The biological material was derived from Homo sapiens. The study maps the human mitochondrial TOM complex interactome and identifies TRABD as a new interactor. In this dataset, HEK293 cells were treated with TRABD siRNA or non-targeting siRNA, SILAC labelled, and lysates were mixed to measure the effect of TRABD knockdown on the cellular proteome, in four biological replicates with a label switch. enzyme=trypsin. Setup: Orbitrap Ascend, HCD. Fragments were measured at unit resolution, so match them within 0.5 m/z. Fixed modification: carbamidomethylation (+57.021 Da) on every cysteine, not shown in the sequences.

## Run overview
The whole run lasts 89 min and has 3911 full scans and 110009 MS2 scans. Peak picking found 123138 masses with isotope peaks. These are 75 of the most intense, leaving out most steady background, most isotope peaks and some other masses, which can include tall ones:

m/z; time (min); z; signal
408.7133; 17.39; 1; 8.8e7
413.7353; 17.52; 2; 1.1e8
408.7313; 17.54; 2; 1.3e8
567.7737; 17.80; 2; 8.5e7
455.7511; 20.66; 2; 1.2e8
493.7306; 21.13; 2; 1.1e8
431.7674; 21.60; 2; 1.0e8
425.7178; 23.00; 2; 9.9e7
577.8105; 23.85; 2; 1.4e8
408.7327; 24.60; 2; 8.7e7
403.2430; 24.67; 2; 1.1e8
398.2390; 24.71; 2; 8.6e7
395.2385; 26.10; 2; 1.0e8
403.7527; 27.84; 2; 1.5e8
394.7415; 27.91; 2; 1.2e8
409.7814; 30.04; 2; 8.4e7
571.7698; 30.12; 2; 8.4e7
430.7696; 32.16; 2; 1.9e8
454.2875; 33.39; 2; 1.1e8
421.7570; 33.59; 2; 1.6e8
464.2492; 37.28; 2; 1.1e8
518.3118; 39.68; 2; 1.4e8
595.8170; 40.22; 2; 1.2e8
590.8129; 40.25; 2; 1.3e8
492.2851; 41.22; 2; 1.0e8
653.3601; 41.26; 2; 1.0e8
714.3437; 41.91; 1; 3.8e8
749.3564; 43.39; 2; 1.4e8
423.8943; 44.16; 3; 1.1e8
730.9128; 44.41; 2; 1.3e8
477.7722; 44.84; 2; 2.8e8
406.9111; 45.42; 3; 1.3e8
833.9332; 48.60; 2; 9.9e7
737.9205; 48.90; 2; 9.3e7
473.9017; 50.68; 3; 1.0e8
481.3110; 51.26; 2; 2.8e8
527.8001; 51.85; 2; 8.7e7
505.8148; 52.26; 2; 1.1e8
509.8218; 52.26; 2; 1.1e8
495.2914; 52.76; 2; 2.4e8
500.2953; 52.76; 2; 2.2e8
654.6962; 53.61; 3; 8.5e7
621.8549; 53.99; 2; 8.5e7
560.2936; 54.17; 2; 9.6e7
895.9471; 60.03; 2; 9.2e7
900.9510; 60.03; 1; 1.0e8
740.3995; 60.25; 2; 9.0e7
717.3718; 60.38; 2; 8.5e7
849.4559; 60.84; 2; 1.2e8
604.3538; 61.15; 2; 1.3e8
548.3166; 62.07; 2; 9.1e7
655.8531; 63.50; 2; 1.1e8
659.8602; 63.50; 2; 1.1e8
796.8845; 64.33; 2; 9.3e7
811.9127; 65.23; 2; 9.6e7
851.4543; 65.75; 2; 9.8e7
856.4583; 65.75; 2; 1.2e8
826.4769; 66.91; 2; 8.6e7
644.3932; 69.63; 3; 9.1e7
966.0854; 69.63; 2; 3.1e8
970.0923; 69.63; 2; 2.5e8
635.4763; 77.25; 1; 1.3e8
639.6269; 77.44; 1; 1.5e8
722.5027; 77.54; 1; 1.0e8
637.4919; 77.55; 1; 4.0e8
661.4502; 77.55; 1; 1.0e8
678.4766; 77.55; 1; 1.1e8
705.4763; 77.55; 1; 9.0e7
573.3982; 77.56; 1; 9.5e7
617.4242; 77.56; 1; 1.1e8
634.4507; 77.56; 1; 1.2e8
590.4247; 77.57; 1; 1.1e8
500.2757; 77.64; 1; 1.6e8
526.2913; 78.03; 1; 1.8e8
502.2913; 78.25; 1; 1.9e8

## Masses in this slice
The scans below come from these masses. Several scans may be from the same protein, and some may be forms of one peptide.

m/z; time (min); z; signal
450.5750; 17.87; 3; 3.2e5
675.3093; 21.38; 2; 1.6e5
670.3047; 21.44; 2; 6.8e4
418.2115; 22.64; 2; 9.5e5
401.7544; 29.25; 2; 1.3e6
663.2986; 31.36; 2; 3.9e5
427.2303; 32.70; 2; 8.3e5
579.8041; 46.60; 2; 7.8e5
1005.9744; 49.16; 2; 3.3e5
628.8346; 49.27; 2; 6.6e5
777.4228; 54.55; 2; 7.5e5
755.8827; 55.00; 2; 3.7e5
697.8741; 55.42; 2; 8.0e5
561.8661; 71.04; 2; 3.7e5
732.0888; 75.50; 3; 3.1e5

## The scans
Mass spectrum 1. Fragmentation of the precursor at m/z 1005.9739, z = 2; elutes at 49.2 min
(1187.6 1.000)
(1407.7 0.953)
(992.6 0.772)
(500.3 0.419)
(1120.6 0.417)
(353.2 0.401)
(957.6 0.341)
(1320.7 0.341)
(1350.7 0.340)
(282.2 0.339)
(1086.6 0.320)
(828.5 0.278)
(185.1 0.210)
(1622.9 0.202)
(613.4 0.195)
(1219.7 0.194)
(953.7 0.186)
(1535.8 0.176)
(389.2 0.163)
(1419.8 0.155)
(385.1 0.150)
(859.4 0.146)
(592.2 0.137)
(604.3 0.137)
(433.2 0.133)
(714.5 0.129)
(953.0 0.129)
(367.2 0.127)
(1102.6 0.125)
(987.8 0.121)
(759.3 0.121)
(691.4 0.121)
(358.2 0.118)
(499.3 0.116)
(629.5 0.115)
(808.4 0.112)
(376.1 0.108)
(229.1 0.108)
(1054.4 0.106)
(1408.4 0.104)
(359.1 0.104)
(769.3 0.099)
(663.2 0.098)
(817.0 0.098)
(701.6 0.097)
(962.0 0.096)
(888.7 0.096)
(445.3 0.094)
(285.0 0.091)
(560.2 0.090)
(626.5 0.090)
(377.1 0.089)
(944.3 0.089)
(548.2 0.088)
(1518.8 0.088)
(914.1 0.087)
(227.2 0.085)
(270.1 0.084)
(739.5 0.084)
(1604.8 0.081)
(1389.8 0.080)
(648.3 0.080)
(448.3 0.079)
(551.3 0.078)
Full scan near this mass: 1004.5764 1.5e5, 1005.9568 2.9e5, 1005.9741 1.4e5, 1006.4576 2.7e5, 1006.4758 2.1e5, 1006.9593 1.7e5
Matches:
1. CTNSEVTVQPSPYLSYR(+10.01) [firm]
Peak identities:
  992.6 y8
  1120.6 y9
  1320.7 y11
  185.1 y1
  1219.7 y10
  1419.8 y12
  592.2 b5
  1102.6 y9-H2O
  691.4 b6
  358.2 b3-H2O
  808.4 y6
  376.1 b3
  701.6 y12-H2O 2+
  445.3 b4-H2O
  548.2 y4

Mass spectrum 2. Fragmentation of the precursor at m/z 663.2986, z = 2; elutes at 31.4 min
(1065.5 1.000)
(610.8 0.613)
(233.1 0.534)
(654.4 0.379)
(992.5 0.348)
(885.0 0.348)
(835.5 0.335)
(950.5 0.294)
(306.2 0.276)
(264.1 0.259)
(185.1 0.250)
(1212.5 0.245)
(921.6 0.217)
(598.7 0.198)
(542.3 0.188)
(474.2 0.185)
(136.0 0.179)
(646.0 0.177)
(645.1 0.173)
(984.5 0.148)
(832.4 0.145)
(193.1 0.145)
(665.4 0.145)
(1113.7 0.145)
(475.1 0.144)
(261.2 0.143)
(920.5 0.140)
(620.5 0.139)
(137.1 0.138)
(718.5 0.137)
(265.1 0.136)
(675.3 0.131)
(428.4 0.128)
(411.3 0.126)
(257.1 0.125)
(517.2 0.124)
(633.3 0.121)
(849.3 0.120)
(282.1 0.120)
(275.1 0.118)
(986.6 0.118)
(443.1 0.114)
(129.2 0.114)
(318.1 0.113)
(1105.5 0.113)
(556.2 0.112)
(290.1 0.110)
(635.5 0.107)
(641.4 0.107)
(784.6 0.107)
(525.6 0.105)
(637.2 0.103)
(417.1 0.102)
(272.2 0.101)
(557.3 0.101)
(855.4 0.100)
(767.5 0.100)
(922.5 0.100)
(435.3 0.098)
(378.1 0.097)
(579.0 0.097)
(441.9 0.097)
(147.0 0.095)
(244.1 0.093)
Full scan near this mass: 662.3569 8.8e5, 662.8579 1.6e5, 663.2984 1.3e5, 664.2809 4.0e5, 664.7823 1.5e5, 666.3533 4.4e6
Matches:
1. LFDDCTQQYK(+8.01) [firm]
Peak identities:
  1065.5 y8
  233.1 a2
  654.4 precursor-H2O 2+
  835.5 y6
  950.5 y7
  1212.5 y9
  136.0 Imm-Y
  261.2 b2
  675.3 y5
  428.4 y3-H2O
  633.3 b5-H2O
  318.1 y2

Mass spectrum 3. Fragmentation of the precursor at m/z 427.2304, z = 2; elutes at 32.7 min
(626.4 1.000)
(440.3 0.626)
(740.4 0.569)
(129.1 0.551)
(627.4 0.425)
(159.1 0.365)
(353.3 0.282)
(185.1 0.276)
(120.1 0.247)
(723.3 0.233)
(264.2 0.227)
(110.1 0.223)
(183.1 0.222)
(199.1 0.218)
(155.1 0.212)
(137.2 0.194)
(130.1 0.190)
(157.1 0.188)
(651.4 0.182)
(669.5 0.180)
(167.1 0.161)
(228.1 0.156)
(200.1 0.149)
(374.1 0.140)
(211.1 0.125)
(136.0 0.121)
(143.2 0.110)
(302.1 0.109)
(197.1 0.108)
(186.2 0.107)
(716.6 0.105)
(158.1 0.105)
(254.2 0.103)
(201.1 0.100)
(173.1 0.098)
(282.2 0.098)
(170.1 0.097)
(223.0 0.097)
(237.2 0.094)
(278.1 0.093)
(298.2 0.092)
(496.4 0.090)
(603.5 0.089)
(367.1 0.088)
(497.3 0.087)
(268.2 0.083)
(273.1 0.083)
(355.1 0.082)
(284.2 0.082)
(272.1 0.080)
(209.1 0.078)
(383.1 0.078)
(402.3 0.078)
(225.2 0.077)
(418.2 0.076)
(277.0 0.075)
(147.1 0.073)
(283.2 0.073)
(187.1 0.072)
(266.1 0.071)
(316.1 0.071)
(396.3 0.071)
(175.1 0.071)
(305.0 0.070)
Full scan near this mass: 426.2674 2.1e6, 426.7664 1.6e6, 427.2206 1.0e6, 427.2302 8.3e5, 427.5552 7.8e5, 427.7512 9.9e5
Matches:
1. LNWSAPR(+10.01) [firm]
Peak identities:
  626.4 y5
  440.3 y4
  740.4 y6
  627.4 y5 M+1
  159.1 Imm-W
  353.3 y3
  185.1 y1
  723.3 y6-NH3
  264.2 y2-H2O
  651.4 b6-H2O
  669.5 b6
  228.1 b2
  211.1 b2-NH3
  282.2 y2
  418.2 precursor-H2O 2+
  396.3 b3-H2O

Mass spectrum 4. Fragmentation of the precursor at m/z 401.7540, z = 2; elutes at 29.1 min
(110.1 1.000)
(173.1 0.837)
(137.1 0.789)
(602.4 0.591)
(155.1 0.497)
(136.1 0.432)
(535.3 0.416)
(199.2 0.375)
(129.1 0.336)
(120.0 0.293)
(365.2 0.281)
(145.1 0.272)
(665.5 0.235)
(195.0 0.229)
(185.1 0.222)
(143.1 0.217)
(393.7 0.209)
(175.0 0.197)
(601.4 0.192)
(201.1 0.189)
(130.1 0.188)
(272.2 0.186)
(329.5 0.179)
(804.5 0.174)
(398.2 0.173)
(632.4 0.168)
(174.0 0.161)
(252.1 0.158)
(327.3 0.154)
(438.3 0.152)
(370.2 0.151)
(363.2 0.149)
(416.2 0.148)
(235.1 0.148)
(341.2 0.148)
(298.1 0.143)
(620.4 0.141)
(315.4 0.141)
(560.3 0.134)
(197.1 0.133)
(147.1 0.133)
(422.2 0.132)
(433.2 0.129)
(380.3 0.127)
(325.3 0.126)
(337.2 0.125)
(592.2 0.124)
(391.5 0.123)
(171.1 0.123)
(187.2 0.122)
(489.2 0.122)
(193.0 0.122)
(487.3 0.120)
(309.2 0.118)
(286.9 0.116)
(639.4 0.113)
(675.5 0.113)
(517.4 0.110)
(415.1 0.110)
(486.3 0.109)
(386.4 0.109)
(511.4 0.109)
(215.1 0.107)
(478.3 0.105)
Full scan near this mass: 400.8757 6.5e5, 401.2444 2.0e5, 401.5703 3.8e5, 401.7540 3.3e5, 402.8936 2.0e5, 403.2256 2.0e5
Matches:
1. HGGLLGIK(+8.01) [firm]
Peak identities:
  137.1 y1-H2O
  155.1 y1
  535.3 b6
  365.2 b4
  665.5 y7
  195.0 b2
  252.1 b3
  438.3 y4
  325.3 y3
  478.3 b5

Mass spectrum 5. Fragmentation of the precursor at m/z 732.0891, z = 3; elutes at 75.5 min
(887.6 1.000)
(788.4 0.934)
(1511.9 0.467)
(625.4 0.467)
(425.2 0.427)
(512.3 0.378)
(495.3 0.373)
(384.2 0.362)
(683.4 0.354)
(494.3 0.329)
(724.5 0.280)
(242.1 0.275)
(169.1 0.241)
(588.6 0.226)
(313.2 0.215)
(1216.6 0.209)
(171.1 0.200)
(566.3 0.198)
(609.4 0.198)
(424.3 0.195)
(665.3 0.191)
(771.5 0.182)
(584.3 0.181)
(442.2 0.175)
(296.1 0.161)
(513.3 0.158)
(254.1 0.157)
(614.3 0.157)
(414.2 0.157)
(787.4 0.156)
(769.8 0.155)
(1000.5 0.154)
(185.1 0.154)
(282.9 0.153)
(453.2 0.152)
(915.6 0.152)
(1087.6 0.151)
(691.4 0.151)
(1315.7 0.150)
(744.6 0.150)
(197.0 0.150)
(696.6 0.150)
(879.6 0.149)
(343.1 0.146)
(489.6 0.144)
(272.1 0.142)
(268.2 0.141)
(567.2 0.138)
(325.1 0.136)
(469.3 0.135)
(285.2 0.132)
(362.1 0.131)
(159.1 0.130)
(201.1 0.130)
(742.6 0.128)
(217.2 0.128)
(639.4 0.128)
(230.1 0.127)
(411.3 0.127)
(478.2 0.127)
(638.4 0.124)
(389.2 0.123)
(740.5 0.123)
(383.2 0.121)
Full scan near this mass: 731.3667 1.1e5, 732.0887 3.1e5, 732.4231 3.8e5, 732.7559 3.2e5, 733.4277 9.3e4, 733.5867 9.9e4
Matches:
1. AVAAASLVPVVESLVYLQTQK(+8.01) [firm]
Peak identities:
  887.6 y7
  788.4 y6
  1511.9 y13
  625.4 y5
  512.3 y4
  495.3 y4-NH3
  384.2 y3 or b5
  683.4 b8
  494.3 y4-H2O
  242.1 b3
  313.2 b4
  1216.6 y10
  171.1 b2
  566.3 b7-H2O
  665.3 b8-H2O
  584.3 b7
  513.3 y4 M+1
  1000.5 y8
  453.2 b6-H2O
  1087.6 y9
  1315.7 y11
  879.6 b10
  285.2 a4

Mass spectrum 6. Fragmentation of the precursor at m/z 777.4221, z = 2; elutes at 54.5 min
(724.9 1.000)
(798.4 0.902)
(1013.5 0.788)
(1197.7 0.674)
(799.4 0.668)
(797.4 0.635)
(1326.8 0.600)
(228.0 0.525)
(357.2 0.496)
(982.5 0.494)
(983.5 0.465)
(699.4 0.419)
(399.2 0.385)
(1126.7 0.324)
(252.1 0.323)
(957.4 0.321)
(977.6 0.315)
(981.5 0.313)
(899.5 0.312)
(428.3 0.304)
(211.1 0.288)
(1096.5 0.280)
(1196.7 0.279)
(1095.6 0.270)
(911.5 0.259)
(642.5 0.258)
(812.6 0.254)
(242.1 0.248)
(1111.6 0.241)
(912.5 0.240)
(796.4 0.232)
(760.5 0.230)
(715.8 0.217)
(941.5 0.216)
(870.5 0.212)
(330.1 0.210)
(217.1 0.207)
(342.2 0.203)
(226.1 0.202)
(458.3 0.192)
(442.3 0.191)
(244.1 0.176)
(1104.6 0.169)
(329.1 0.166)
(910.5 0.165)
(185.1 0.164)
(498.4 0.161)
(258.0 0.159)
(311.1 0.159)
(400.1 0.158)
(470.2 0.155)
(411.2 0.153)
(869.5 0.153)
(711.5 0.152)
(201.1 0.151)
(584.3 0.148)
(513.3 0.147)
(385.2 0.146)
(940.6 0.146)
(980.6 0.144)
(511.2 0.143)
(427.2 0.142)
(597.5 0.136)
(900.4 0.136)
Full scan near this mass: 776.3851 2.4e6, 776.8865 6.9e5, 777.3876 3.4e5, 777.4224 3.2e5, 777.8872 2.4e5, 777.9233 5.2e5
Matches:
1. VQEAINSLGGSVFPK(+8.01) [firm]
Peak identities:
  1013.5 y10
  1197.7 y12
  1326.8 y13
  228.0 b2
  357.2 b3
  699.4 y7
  399.2 y3
  1126.7 y11
  252.1 y2
  899.5 y9
  428.3 b4
  211.1 b2-NH3
  642.5 y6
  812.6 y8
  912.5 b9
  941.5 a10
  329.1 a3
  498.4 y4
  411.2 b4-NH3
  513.3 a5
  900.4 y9 M+1

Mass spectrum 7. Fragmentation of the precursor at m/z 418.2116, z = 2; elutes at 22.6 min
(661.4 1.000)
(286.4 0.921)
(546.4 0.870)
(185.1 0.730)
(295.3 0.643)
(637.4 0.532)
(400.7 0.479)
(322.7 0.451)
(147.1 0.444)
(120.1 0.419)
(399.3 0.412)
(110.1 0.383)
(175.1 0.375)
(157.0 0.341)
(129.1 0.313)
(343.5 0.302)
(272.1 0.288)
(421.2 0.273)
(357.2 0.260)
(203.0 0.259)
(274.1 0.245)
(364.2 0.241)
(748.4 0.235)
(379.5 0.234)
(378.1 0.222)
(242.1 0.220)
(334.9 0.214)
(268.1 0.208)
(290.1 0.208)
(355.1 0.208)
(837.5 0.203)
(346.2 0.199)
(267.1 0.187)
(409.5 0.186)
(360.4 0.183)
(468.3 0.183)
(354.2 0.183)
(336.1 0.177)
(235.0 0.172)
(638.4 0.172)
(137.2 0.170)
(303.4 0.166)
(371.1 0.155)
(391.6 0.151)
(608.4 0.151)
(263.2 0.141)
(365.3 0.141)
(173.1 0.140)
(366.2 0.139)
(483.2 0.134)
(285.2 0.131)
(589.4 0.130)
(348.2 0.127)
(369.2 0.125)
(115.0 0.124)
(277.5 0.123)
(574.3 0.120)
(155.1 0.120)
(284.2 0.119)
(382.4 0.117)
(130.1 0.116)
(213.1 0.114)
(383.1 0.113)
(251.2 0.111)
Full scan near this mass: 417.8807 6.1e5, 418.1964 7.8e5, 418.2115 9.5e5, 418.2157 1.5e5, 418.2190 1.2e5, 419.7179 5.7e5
Matches:
1. SSDFITR(+10.01) [firm]
Peak identities:
  661.4 y5
  286.4 y2
  546.4 y4
  185.1 y1
  147.1 a2
  120.1 Imm-F
  399.3 y3
  175.1 b2
  157.0 b2-H2O
  272.1 b3-H2O
  748.4 y6
  268.1 y2-H2O
  290.1 b3
  409.5 precursor-H2O 2+

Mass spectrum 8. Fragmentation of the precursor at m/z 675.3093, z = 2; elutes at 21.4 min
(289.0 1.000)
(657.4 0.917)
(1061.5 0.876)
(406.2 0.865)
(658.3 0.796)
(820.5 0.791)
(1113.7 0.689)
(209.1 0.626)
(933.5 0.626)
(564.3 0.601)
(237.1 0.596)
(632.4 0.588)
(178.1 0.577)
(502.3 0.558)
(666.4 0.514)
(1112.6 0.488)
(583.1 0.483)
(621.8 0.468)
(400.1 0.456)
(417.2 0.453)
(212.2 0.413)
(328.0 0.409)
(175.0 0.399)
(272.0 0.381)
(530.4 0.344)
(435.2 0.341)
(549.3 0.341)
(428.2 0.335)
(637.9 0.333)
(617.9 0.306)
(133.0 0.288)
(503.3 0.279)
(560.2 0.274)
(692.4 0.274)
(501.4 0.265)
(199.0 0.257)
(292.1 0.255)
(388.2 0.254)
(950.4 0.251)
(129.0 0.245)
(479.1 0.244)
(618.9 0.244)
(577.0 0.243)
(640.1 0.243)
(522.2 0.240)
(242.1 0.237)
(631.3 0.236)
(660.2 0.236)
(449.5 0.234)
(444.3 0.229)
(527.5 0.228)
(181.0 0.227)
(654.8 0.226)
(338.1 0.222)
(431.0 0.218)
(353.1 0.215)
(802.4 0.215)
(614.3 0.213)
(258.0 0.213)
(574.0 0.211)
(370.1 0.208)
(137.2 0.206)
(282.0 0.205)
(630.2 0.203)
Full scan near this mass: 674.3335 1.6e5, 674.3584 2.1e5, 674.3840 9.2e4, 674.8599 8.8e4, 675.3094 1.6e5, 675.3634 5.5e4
Matches:
1. CQQLQQEYSR(+10.01) [firm]
Peak identities:
  289.0 b2
  1061.5 y8
  820.5 y6
  933.5 y7
  564.3 y4
  502.3 a4
  666.4 precursor-H2O 2+
  400.1 b3-NH3
  417.2 b3
  530.4 b4
  435.2 y3
  133.0 a1
  692.4 y5
  802.4 y6-H2O

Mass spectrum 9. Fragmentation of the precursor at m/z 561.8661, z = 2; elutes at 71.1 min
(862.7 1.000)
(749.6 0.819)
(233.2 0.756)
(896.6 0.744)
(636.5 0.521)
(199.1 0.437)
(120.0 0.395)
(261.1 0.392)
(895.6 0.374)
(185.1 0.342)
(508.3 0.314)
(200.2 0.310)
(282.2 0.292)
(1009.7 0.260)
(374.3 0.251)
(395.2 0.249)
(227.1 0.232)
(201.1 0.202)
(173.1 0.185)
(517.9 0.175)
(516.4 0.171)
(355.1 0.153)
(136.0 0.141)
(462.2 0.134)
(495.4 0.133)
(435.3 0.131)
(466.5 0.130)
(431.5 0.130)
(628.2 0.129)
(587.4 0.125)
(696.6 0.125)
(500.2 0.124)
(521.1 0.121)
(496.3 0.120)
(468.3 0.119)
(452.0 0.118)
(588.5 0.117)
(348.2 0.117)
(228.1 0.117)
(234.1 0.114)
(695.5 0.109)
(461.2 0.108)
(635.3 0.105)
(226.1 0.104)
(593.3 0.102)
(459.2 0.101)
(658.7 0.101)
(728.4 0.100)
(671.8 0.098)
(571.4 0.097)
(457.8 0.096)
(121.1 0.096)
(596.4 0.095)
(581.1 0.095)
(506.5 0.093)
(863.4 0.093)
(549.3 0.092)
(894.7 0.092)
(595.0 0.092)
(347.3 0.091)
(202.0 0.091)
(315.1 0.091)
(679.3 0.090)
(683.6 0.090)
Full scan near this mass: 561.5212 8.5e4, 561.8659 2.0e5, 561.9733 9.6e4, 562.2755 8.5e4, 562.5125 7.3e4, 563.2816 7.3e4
Matches:
1. LFLLQLIPR(+10.01) [firm]
Peak identities:
  862.7 y7
  749.6 y6
  233.2 a2
  636.5 y5
  120.0 Imm-F
  261.1 b2
  185.1 y1
  508.3 y4
  282.2 y2
  1009.7 y8
  374.3 b3
  395.2 y3
  728.4 b6

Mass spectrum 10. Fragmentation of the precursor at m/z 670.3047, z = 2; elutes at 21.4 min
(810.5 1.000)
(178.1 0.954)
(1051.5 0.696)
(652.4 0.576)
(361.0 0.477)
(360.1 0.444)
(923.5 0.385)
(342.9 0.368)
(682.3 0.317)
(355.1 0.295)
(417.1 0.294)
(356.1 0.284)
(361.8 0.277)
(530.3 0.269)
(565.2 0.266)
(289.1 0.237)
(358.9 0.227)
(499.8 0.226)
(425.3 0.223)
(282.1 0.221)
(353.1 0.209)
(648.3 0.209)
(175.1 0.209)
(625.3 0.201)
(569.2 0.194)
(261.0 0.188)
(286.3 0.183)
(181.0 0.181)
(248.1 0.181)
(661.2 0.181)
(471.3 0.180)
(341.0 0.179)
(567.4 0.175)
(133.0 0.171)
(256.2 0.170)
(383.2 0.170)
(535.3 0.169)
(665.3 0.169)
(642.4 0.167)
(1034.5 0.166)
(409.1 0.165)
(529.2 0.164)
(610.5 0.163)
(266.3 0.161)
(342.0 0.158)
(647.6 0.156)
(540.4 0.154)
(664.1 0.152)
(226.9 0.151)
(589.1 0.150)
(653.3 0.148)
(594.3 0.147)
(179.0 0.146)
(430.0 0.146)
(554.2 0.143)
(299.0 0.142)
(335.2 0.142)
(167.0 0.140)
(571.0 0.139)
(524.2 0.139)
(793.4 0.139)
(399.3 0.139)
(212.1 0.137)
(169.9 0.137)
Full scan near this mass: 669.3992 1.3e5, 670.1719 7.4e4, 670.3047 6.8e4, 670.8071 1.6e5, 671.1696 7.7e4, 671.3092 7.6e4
Compared with scan 8, this peptide measures about 10.01 Da lighter. The peaks in common include that scan's b2, b3 and b4. Shifted by that mass: that scan's y3 to 425.3, y4 to 554.2, y5 to 682.3, y6 to 810.5, y7 to 923.5.
Matches:
1. CQQLQQEYSR [firm]
Peak identities:
  810.5 y6
  1051.5 y8
  923.5 y7
  682.3 y5
  417.1 b3
  530.3 b4
  289.1 b2
  425.3 y3
  175.1 y1
  261.0 a2
  661.2 precursor-H2O 2+
  133.0 a1
  665.3 y5-NH3
  1034.5 y8-NH3
  554.2 y4
  793.4 y6-NH3
  399.3 b3-H2O

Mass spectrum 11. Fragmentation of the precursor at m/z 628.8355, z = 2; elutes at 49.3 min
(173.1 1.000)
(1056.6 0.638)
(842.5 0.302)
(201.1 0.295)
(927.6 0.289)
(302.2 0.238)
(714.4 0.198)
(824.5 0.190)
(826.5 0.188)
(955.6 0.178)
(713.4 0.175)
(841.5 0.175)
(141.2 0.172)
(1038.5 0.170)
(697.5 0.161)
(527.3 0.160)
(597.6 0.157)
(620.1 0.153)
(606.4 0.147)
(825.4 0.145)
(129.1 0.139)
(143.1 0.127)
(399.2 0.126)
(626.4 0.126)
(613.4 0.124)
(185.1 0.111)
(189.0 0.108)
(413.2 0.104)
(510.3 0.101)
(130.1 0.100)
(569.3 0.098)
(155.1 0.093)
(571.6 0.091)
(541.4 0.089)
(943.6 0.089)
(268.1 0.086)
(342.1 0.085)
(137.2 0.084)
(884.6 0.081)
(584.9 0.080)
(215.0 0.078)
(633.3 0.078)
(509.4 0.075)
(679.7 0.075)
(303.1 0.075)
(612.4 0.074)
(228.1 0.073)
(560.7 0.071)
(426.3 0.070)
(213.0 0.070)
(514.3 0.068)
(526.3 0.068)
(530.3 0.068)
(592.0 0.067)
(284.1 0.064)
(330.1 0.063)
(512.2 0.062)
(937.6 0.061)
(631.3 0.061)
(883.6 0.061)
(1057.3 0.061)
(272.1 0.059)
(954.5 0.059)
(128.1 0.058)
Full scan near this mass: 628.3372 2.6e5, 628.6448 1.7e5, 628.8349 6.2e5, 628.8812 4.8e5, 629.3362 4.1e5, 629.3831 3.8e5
Matches:
1. TVETEAVQMLK(+8.01) [firm]
Peak identities:
  173.1 a2
  1056.6 y9
  201.1 b2
  927.6 y8
  302.2 a3
  826.5 y7
  1038.5 y9-H2O
  697.5 y6
  527.3 y4
  399.2 y3
  626.4 y5
  613.4 b6-H2O
  413.2 b4-H2O
  510.3 y4-NH3
  155.1 y1
  268.1 y2
  137.2 y1-H2O
  509.4 y4-H2O
  330.1 b3
  631.3 b6

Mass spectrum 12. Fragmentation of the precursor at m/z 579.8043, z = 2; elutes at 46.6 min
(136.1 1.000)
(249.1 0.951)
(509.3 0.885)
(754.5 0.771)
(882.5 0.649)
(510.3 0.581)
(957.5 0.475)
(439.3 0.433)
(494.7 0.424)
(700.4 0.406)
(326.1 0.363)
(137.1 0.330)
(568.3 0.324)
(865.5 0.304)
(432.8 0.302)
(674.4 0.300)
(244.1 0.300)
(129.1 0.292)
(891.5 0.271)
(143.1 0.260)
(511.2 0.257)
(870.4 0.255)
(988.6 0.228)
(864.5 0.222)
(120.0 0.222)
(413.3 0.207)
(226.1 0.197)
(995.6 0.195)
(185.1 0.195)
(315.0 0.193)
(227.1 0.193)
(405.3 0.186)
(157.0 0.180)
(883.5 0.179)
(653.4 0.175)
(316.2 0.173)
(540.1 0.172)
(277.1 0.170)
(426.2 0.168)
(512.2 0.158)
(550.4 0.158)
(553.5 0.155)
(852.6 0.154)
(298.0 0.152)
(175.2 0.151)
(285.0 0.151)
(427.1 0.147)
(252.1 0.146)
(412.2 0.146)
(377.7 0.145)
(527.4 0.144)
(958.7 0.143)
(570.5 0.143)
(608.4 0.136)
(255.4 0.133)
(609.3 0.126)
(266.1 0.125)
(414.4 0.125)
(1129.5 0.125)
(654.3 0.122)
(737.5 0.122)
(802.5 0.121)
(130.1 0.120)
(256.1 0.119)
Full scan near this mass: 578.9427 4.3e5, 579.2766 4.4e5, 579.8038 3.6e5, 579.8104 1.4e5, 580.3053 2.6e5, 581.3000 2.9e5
Matches:
1. YLQWEIGNK(+8.01) [firm]
Peak identities:
  249.1 a2
  754.5 y6
  882.5 y7
  439.3 y4
  326.1 y3
  568.3 y5
  865.5 y7-NH3
  864.5 y7-H2O
  995.6 y8
  405.3 b3
  883.5 y7 M+1
  277.1 b2
  550.4 y5-H2O

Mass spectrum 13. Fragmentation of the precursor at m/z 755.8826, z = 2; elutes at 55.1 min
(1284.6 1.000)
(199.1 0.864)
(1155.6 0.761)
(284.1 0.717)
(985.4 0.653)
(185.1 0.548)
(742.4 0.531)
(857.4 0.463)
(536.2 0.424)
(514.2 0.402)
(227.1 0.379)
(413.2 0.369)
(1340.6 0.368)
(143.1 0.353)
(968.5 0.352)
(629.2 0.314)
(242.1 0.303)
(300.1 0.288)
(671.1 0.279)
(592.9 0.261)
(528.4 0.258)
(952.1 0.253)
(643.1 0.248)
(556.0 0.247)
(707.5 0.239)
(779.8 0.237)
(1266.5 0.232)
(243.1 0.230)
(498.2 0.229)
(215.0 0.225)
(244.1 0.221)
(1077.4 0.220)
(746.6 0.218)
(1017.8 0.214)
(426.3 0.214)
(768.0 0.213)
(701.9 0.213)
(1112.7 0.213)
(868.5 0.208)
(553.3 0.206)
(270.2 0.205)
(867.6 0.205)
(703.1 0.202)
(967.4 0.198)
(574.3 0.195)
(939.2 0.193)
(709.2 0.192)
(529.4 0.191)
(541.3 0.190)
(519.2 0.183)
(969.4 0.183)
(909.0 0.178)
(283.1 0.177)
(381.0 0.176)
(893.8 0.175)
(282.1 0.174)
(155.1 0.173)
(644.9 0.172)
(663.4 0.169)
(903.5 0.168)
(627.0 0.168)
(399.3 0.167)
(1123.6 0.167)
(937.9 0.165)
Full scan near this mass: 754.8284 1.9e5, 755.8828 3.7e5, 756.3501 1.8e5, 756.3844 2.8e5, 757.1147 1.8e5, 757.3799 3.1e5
Matches:
1. IIEGLQDLDDDVR(+10.01) [firm]
Peak identities:
  1284.6 y11
  199.1 a2
  1155.6 y10
  284.1 y2
  985.4 y8
  185.1 y1
  742.4 y6
  857.4 y7
  514.2 y4
  227.1 b2
  413.2 b4
  629.2 y5
  643.1 y11 2+
  498.2 a5
  967.4 y8-H2O
  399.3 y3

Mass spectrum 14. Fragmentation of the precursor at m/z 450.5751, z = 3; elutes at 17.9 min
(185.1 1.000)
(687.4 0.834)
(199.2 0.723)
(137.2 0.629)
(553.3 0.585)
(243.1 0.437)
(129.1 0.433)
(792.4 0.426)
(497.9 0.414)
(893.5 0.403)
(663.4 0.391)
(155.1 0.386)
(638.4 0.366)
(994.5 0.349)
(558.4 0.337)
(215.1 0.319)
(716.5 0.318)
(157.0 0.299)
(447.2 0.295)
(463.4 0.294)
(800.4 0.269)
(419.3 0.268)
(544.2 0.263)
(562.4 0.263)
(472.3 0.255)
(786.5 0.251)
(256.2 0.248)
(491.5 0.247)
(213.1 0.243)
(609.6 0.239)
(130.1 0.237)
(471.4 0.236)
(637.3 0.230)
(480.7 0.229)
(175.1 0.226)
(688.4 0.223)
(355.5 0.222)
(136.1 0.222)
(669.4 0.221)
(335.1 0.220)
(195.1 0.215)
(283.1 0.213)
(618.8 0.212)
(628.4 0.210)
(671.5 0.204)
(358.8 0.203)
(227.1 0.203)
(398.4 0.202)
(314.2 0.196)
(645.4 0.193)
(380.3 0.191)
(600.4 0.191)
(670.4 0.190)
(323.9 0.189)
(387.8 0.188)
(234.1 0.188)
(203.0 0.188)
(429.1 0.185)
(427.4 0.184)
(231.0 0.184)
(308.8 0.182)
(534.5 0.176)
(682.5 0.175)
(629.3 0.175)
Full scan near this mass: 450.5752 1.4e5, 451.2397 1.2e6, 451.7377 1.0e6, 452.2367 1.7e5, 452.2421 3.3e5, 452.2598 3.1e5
Matches:
1. LLETTEEDK(+8.01)QK(+8.01) [firm]
Peak identities:
  687.4 b6
  199.2 a2
  137.2 y1-H2O
  792.4 y6
  497.9 y8 2+
  893.5 y7
  663.4 y5
  155.1 y1
  994.5 y8
  558.4 b5
  447.2 y7 2+
  419.3 y3
  562.4 y9 2+
  688.4 b6 M+1
  669.4 b6-H2O
  283.1 y2
  618.8 y10 2+
  227.1 b2
  534.5 b9 2+ or y4

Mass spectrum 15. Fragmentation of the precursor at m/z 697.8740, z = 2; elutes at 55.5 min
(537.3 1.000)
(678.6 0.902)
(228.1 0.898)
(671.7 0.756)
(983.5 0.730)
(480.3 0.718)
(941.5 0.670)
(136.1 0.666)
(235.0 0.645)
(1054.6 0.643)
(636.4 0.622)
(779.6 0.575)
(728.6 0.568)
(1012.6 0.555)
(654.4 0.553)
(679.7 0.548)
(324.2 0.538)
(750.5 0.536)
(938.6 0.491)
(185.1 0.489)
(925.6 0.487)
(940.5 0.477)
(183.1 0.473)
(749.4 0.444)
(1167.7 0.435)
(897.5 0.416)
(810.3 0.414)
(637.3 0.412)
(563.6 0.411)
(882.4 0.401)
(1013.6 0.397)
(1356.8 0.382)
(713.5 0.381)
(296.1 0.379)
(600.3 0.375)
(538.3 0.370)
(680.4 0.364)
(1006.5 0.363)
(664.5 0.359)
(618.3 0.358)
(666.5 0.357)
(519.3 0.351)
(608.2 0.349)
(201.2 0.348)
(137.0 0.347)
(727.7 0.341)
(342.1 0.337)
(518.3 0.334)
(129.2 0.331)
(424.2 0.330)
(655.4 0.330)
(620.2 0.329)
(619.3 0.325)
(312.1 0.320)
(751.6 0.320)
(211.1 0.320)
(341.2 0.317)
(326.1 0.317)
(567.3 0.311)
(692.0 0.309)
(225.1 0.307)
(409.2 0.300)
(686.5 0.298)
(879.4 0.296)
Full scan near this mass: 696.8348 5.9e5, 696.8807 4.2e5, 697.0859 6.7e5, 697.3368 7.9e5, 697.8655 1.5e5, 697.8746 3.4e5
Matches:
1. LNLATECLPLDK(+8.01) [firm]
Peak identities:
  228.1 b2
  983.5 y8
  480.3 y4
  1054.6 y9
  1012.6 b9
  324.2 b3-NH3
  1167.7 y10
  882.4 y7
  1013.6 b9 M+1
  211.1 b2-NH3
  341.2 b3

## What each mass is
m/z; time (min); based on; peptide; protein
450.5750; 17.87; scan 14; LLETTEEDK(+8.01)QK(+8.01); TRMT10C
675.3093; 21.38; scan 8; CQQLQQEYSR(+10.01); CDK5RAP3
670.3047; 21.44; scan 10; CQQLQQEYSR; CDK5RAP3
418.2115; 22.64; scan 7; SSDFITR(+10.01); CDC123
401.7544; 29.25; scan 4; HGGLLGIK(+8.01); BTAF1
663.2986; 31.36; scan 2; LFDDCTQQYK(+8.01); PPP2R5D
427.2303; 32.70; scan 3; LNWSAPR(+10.01); CDC123
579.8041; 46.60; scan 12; YLQWEIGNK(+8.01); TRMT10C
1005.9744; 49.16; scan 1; CTNSEVTVQPSPYLSYR(+10.01); CDC123
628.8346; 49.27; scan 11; TVETEAVQMLK(+8.01); PPP2R5D
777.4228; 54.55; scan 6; VQEAINSLGGSVFPK(+8.01); CDC123
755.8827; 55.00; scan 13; IIEGLQDLDDDVR(+10.01); BTAF1
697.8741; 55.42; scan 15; LNLATECLPLDK(+8.01); TRMT10C
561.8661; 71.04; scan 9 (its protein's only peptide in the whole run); LFLLQLIPR(+10.01); FANCA (rests on one peptide)
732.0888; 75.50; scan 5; AVAAASLVPVVESLVYLQTQK(+8.01); BTAF1

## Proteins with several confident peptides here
- Scans 1, 3, 6 and 7: 4 peptides of Translation initiation factor eIF2 assembly protein (CDC123, O75794). These scans cover residues 90-111, 136-142 and 289-305 of its 336 residues.
- Scans 2 and 11: 2 peptides of Serine/threonine-protein phosphatase 2A 56 kDa regulatory subunit delta isoform (PPP2R5D, Q14738). These scans cover residues 480-489 and 550-560 of its 602 residues.
- Scans 4, 5 and 13: 3 peptides of TATA-binding protein-associated factor 172 (BTAF1, O14981). These scans cover residues 407-414 and 435-468 of its 1849 residues.
- Scans 12, 14 and 15: 3 peptides of tRNA methyltransferase 10 homolog C (TRMT10C, Q7L0Y3). These scans cover residues 165-175 and 329-349 of its 403 residues.